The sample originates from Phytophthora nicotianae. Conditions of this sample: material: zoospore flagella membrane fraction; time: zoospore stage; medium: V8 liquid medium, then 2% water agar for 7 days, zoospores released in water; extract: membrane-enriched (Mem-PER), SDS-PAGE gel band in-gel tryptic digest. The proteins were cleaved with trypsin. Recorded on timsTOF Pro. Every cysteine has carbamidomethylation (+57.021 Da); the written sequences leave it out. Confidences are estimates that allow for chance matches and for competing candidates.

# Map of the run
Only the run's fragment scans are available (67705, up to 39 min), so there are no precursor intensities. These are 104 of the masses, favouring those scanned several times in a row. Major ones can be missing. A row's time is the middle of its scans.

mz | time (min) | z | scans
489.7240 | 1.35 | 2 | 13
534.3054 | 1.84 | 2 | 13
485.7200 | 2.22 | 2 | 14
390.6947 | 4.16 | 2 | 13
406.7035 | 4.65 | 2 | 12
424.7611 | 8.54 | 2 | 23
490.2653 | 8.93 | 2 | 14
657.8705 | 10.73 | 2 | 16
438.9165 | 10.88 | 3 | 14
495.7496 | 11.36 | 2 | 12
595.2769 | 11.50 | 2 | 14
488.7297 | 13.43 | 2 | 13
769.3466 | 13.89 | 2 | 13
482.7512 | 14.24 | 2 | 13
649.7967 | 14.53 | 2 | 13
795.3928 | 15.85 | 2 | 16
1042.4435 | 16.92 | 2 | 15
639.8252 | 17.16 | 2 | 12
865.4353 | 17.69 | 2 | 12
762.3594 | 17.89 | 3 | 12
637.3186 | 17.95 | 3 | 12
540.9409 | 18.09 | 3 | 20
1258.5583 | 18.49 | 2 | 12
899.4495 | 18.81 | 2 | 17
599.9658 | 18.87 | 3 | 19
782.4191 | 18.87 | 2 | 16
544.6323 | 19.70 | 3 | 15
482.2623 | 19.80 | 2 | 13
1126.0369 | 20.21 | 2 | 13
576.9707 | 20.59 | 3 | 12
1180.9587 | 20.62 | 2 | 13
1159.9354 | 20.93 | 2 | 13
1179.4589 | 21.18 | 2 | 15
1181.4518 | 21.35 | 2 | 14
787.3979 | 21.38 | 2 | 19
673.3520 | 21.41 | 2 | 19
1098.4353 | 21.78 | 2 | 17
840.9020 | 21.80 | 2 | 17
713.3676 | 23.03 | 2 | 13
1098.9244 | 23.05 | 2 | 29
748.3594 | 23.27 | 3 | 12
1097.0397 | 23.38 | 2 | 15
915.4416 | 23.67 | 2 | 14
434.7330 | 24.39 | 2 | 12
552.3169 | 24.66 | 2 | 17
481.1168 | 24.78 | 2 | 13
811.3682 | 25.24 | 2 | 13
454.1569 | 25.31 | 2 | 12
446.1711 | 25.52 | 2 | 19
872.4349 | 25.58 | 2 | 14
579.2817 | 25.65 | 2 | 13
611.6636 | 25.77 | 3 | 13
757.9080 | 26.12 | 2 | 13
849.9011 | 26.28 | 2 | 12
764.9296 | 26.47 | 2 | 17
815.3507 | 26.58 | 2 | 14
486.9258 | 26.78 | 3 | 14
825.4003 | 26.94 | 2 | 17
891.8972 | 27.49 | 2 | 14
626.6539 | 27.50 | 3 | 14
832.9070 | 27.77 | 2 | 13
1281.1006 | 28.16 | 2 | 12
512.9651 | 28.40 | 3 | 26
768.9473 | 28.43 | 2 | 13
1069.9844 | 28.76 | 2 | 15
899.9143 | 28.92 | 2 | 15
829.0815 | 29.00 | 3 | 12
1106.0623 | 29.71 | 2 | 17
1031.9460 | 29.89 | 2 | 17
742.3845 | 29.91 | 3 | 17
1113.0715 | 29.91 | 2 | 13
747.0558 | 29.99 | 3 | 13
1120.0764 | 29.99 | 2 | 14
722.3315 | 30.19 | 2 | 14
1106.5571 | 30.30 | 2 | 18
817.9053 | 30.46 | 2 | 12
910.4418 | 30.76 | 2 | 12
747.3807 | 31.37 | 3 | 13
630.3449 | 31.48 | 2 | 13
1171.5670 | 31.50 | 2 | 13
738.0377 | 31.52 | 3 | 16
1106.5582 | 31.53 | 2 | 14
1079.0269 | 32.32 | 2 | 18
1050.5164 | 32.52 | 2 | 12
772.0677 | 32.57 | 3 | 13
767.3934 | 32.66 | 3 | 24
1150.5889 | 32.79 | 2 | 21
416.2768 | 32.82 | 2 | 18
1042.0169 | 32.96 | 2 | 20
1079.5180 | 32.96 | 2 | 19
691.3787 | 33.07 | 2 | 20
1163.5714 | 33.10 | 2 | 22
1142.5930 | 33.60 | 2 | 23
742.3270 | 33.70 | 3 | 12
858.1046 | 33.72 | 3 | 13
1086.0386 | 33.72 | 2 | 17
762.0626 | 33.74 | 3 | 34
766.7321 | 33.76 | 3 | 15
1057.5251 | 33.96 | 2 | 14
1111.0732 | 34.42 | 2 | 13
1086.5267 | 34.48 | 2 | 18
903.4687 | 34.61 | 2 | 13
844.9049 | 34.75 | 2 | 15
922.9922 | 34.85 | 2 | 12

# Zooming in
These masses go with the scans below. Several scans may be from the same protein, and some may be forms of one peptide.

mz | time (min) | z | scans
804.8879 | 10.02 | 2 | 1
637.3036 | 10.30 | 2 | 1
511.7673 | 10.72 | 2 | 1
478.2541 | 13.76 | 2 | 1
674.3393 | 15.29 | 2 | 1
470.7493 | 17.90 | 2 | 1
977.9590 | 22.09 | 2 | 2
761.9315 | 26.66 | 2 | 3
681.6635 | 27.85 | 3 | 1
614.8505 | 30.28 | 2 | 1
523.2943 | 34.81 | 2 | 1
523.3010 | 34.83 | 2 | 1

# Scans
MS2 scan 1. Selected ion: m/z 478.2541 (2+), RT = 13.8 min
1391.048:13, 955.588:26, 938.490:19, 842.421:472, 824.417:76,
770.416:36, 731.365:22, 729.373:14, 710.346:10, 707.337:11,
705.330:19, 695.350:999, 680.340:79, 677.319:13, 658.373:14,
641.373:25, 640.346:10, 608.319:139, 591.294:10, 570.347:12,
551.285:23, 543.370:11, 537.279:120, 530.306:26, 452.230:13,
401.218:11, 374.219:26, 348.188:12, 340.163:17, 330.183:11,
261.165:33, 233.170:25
Top candidate: IFSAYAQR
Probability: 99%
Matched peaks: a2 (233.170) | b2 (261.165) | b3-H2O (330.183) | b3 (348.188) | y3 (374.219) | b4-H2O (401.218) | y4 (537.279) | y5-NH3 (591.294) | y5 (608.319) | y6 (695.350) | y7-H2O (824.417) | y7 (842.421)

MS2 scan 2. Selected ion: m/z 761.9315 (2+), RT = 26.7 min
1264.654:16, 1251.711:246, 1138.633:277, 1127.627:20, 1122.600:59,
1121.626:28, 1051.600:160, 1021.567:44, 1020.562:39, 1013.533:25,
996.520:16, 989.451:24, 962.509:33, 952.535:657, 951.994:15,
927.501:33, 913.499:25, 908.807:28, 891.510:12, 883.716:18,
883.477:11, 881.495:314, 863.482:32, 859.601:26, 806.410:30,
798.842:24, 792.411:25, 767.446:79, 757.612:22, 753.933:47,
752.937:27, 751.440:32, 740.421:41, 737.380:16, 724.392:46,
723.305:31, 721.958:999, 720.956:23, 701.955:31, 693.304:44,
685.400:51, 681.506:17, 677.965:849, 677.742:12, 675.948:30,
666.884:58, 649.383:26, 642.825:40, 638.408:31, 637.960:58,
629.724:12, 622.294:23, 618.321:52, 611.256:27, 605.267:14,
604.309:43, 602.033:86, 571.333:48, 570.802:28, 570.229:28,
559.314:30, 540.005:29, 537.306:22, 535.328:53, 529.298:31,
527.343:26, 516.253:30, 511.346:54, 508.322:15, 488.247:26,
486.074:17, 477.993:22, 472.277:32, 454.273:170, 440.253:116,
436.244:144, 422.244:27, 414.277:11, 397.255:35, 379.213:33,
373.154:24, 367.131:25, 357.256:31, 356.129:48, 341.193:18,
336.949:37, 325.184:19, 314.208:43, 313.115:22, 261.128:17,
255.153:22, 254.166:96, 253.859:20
Top candidate: ATVLSVANEQLHIK
Probability: 99%
Matched peaks: int(TVL) (314.208) | int(QLH) (379.213) | y3 (397.255) | b5-H2O (454.273) | b5 (472.277) | y5 (638.408) | y12-H2O++ (666.884) | p-H2O++ (752.937) | y6 (767.446) | y7-H2O (863.482) | y7 (881.495) | y8 (952.535) | b10-NH3 (996.520) | b10 (1013.533) | y9 (1051.600) | y10-NH3 (1121.626) | y10 (1138.633) | y11 (1251.711)

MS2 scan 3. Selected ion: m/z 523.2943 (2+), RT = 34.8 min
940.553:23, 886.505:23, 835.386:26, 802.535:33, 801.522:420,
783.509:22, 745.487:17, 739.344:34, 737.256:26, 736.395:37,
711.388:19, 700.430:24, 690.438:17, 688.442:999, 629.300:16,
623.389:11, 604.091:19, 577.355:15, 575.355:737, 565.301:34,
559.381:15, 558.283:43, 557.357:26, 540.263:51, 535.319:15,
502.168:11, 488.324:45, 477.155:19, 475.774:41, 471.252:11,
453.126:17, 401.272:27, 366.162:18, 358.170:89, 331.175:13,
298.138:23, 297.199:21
Top candidate: DEILSLLSR
Probability: 90%
Matched peaks: b3 (358.170) | y7++ (401.272) | b4 (471.252) | y4 (488.324) | b5 (558.283) | y5 (575.355) | y6 (688.442) | y7-H2O (783.509) | y7 (801.522)

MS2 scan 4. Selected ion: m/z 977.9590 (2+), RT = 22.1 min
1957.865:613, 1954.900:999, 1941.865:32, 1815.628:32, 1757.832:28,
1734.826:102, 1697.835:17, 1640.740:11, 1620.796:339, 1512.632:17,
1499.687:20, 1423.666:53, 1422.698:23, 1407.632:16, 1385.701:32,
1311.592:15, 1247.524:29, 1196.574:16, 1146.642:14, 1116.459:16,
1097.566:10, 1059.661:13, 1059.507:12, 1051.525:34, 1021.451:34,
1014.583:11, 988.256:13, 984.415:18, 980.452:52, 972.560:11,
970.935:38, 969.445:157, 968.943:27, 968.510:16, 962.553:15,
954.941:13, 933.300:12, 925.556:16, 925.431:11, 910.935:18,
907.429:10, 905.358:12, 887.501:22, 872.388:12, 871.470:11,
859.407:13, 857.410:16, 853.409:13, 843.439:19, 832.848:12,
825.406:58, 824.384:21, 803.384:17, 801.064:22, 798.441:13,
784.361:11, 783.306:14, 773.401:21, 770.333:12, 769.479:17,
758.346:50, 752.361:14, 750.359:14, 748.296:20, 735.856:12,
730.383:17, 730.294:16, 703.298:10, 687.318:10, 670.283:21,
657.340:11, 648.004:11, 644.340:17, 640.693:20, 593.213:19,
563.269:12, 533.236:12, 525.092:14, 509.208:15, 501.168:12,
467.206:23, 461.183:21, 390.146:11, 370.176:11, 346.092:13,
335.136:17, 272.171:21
Top candidate: GYNPTPGAFTAQNSYNPR
Probability: 90%
Matched peaks: y2 (272.171) | b3 (335.136) | b5 (533.236) | b7-NH3 (670.283) | b7 (687.318) | y6 (750.359) | b8 (758.346) | y16-NH3++ (859.407) | p-H2O++ (968.943) | p-NH3++ (969.445) | b11-H2O (1059.507) | y13 (1422.698) | y15 (1620.796) | y16 (1734.826) | p (1954.900)

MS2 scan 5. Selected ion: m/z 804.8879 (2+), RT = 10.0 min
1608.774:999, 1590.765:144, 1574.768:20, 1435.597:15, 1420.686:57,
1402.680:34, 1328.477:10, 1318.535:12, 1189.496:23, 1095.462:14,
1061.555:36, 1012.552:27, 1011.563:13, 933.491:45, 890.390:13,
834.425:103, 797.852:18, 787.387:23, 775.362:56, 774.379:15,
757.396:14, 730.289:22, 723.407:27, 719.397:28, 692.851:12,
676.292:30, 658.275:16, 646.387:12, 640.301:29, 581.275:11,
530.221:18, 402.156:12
Top candidate: STGSSQQVDTTQIEK
Probability: 90%
Matched peaks: b6-H2O (530.221) | b7 (676.292) | y6 (719.397) | b8 (775.362) | y7 (834.425) | b9 (890.390) | y8 (933.491) | y9 (1061.555) | y13-H2O (1402.680) | y13 (1420.686) | p (1608.774)

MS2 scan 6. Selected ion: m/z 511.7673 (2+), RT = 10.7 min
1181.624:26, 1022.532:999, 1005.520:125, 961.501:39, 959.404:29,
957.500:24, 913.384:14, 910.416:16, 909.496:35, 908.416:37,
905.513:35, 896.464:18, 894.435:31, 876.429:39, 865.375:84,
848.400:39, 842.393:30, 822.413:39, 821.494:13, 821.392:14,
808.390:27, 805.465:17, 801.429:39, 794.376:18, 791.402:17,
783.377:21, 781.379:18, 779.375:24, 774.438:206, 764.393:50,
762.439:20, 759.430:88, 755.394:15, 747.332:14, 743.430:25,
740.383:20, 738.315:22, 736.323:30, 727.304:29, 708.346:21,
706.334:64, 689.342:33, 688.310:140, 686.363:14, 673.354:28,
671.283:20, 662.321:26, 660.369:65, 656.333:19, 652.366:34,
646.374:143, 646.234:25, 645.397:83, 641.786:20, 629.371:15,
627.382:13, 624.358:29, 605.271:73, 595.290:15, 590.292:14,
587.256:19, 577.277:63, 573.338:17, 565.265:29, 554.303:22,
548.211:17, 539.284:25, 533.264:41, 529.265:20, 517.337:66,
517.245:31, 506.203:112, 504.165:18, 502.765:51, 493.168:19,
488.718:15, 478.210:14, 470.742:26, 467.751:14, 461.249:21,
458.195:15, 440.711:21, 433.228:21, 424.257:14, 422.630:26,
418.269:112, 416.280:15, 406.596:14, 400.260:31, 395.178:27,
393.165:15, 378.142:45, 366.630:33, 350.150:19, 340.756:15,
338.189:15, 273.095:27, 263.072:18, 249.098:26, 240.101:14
Top candidate: [Gln->pyro-Glu]-QHEQVTLGK
Probability: 98%
Matched peaks: b2 (249.098) | a3 (350.150) | b3 (378.142) | y4-H2O (400.260) | y4 (418.269) | a4 (478.210) | p-H2O++ (502.765) | b4 (506.203) | y5 (517.337) | a5 (577.277) | b5-H2O (587.256) | b5 (605.271) | y6-H2O (627.382) | y6 (645.397) | b6-H2O (688.310) | y7 (774.438) | b8 (876.429) | p (1022.532)

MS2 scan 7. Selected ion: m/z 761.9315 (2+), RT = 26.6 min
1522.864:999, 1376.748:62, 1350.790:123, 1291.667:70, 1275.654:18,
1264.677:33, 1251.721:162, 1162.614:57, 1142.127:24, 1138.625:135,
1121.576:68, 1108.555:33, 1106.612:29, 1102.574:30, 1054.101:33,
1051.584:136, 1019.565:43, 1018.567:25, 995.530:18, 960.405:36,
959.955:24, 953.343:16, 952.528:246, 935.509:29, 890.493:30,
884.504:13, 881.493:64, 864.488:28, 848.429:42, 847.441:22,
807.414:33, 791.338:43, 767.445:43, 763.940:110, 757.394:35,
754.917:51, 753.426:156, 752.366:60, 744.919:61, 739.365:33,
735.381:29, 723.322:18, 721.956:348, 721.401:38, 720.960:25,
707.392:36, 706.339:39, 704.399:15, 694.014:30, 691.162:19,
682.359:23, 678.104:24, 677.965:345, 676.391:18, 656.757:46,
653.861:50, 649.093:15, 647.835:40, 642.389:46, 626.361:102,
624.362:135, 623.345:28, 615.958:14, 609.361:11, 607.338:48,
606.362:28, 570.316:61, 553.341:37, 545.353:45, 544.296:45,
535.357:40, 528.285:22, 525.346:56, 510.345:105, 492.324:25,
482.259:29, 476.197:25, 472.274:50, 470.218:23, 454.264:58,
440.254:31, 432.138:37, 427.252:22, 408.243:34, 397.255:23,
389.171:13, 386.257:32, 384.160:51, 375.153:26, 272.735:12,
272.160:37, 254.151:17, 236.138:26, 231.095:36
Same precursor as scan 2 and at about the same time. The peaks in common include that scan's b5, y3, y6, y7, y8, y9, y10 and y11.
Top candidate: ATVLSVANEQLHIK
Probability: 99%
Matched peaks: b3-H2O (254.151) | b3 (272.160) | y3 (397.255) | b5-H2O (454.264) | b5 (472.274) | y4 (510.345) | b6-H2O (553.341) | b12-H2O++ (623.345) | b7-H2O (624.362) | y11++ (626.361) | b7 (642.389) | p-NH3++ (753.426) | y6 (767.445) | y7 (881.493) | y8-NH3 (935.509) | y8 (952.528) | b10-H2O (995.530) | y9 (1051.584) | y10-NH3 (1121.576) | y10 (1138.625) | y11 (1251.721) | y12 (1350.790) | b13 (1376.748) | p (1522.864)

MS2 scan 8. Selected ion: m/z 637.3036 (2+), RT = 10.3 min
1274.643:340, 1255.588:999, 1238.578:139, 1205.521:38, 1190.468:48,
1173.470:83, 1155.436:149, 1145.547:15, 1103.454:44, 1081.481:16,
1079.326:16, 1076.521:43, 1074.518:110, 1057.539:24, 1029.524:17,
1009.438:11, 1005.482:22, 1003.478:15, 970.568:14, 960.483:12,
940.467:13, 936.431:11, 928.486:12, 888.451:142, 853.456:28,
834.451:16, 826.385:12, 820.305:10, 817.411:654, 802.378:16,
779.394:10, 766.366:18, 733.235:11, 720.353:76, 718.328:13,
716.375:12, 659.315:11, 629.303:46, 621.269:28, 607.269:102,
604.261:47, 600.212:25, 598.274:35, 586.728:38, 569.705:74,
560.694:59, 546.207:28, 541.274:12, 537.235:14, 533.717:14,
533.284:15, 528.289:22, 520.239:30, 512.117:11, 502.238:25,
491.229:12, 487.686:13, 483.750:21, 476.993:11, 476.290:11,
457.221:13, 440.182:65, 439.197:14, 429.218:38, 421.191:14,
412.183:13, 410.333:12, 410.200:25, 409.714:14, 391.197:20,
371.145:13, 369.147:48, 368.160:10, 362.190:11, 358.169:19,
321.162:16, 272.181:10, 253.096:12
Top candidate: QAADAPLSESER
Probability: 99%
Matched peaks: b4-H2O (368.160) | b4-NH3 (369.147) | y3 (391.197) | b5-H2O (439.197) | b5-NH3 (440.182) | y9++ (502.238) | y4 (520.239) | b6-NH3 (537.235) | y5 (607.269) | y6 (720.353) | y7 (817.411) | y8 (888.451) | y9 (1003.478) | y10 (1074.518) | b11-H2O (1081.481) | y11 (1145.547)

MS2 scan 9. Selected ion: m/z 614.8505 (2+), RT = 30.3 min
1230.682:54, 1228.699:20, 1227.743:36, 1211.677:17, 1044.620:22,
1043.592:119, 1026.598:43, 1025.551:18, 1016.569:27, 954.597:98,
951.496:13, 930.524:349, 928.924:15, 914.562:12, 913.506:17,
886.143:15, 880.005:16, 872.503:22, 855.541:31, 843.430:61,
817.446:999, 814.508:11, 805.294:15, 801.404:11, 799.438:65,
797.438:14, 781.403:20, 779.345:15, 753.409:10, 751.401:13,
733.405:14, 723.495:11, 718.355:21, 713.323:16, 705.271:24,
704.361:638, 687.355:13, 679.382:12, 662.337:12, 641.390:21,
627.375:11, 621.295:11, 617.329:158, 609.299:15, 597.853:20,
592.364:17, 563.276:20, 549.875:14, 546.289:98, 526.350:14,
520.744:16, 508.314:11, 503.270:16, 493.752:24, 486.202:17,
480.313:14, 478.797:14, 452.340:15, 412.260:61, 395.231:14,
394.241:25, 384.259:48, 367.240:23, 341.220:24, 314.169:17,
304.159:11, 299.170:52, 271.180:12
Top candidate: ANLLLSAELER
Probability: 99%
Matched peaks: a3 (271.180) | b3 (299.170) | y2 (304.159) | int(AEL) (314.169) | int(NLL) (341.220) | a4 (384.259) | b4-H2O (394.241) | b4-NH3 (395.231) | b4 (412.260) | b5-NH3 (508.314) | y4 (546.289) | y5 (617.329) | y6 (704.361) | y7-H2O (799.438) | y7 (817.446) | y8-NH3 (913.506) | y8 (930.524) | y9-NH3 (1026.598) | y9 (1043.592) | p (1228.699)

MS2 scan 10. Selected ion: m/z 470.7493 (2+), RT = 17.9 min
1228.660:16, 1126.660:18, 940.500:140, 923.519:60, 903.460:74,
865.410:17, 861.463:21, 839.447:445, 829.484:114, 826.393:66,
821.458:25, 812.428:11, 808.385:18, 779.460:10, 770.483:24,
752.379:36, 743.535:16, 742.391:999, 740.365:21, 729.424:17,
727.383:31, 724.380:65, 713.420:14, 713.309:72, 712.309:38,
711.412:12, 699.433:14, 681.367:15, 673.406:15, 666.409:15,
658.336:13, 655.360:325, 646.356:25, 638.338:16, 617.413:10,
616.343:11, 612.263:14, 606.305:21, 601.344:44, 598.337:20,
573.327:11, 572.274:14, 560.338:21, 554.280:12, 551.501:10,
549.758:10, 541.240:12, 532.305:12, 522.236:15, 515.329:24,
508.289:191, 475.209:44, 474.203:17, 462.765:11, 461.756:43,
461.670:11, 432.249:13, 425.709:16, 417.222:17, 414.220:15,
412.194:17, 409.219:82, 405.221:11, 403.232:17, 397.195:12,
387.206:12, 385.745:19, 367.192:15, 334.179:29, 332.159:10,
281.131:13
Top candidate: TPSFVAYR
Probability: 99%
Matched peaks: int(PSF) (332.159) | int(SFV) (334.179) | y3 (409.219) | y4 (508.289) | y5-NH3 (638.338) | y5 (655.360) | y6-H2O (724.380) | y6 (742.391) | y7 (839.447)

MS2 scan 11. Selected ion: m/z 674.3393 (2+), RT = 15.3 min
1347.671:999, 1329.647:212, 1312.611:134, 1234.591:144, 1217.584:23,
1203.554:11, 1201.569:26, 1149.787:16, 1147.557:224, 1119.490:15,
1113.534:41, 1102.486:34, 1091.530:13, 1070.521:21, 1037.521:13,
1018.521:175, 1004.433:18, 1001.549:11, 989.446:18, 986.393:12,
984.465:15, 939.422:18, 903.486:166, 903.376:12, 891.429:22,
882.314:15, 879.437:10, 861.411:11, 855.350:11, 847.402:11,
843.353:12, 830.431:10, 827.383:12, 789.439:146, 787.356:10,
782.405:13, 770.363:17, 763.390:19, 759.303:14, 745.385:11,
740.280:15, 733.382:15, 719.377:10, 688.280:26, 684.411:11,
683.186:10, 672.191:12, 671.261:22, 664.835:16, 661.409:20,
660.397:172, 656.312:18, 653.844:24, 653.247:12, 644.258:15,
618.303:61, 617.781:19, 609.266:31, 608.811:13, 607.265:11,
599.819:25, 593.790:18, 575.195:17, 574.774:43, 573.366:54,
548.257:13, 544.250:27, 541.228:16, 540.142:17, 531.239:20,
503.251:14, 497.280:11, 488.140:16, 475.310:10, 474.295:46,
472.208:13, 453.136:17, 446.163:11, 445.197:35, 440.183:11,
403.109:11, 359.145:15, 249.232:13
Top candidate: LSEDNESVEVVK
Probability: 99%
Matched peaks: b4 (445.197) | y4 (474.295) | b5-H2O (541.228) | y5 (573.366) | y6 (660.397) | b6-NH3 (671.261) | b6 (688.280) | y7 (789.439) | y8 (903.486) | y9 (1018.521) | y10 (1147.557) | b11 (1201.569) | y11 (1234.591) | p (1347.671)

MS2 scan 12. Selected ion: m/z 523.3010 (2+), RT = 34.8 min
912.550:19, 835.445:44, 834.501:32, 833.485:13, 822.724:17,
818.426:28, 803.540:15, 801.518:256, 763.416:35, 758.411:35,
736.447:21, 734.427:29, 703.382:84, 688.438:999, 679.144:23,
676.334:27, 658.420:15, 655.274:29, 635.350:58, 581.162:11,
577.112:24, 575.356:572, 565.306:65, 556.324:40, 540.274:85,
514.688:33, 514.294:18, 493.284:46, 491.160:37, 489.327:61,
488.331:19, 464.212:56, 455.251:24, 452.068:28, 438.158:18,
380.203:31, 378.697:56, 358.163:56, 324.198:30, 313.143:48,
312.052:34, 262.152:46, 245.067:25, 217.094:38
Same precursor as scan 3 and at about the same time. Shared peaks include scan 3's b3, y5, y6 and y7.
Top candidate: DEILSLLSR
Probability: 95%
Matched peaks: y2 (262.152) | b3 (358.163) | p-H2O++ (514.294) | b5-H2O (540.274) | y5 (575.356) | y6 (688.438) | y7 (801.518) | y8-H2O (912.550)

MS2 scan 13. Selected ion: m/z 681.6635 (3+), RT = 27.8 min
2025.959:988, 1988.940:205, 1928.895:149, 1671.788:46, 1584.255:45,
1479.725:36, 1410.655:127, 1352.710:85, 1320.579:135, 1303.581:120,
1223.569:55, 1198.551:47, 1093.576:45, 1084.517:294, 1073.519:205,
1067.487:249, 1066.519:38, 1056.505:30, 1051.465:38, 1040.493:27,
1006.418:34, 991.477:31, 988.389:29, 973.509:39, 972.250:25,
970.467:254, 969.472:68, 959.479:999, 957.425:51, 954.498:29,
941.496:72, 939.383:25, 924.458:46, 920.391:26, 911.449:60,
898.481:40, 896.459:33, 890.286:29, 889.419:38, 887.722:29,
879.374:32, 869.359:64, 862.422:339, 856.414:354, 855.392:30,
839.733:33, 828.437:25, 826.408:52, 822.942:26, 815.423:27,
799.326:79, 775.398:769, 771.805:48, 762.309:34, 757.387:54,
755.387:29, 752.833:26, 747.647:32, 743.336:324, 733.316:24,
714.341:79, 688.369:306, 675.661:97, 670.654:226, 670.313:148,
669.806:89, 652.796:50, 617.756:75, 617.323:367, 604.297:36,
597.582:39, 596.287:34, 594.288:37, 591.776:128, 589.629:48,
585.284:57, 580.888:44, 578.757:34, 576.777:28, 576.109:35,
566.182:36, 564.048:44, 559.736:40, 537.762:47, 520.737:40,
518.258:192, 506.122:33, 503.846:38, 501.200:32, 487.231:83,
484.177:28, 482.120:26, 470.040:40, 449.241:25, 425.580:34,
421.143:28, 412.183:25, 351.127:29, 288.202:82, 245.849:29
Top candidate: FDHTIEINNPSSAVDDIR
Probability: 99%
Matched peaks: y2 (288.202) | b4 (501.200) | y4 (518.258) | y11-H2O++ (585.284) | y11++ (594.288) | b5-H2O (596.287) | y5 (617.323) | b12-NH3++ (669.806) | p-H2O+++ (675.661) | y6 (688.369) | b6 (743.336) | y7-H2O (757.387) | y7 (775.398) | b7 (856.414) | y8 (862.422) | y9 (959.479) | b8 (970.467) | y10-NH3 (1056.505) | b9-NH3 (1067.487) | y10 (1073.519) | b9 (1084.517)

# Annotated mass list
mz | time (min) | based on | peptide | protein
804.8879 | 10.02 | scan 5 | STGSSQQVDTTQIEK | Vacuolar protein sorting-associated protein 52 A (W2GT47)
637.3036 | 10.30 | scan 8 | QAADAPLSESER | ADF-H domain-containing protein (W2FLS1)
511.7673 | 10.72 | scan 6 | [Gln->pyro-Glu]-QHEQVTLGK | Vacuolar protein sorting-associated protein 52 A (W2GT47)
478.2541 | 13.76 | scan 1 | IFSAYAQR | Ubiquitin-like domain-containing protein (W2IWA2)
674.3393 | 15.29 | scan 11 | LSEDNESVEVVK | ADF-H domain-containing protein (W2FLS1)
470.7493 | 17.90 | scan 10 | TPSFVAYR | ADF-H domain-containing protein (W2FLS1)
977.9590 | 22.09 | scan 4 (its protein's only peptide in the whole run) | GYNPTPGAFTAQNSYNPR | Mid2 domain-containing protein (W2JJK6) (rests on one peptide)
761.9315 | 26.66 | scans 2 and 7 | ATVLSVANEQLHIK | ADF-H domain-containing protein (W2FLS1)
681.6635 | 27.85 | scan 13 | FDHTIEINNPSSAVDDIR | ADF-H domain-containing protein (W2FLS1)
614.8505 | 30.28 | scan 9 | ANLLLSAELER | ADF-H domain-containing protein (W2FLS1)
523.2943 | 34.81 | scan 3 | DEILSLLSR | Vacuolar protein sorting-associated protein 52 A (W2GT47)
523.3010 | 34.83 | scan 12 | DEILSLLSR | Vacuolar protein sorting-associated protein 52 A (W2GT47)

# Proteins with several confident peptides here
- Scans 2, 7, 8, 9, 10, 11 and 13: 6 peptides of ADF-H domain-containing protein (L914_21432, W2FLS1). These scans cover residues 4-14, 107-118, 167-178, 196-203 and 239-270 of its 308 residues.
- Scans 3, 5, 6 and 12: 3 peptides of Vacuolar protein sorting-associated protein 52 A (L915_09723, W2GT47). These scans cover residues 542-550 and 618-641 of its 724 residues.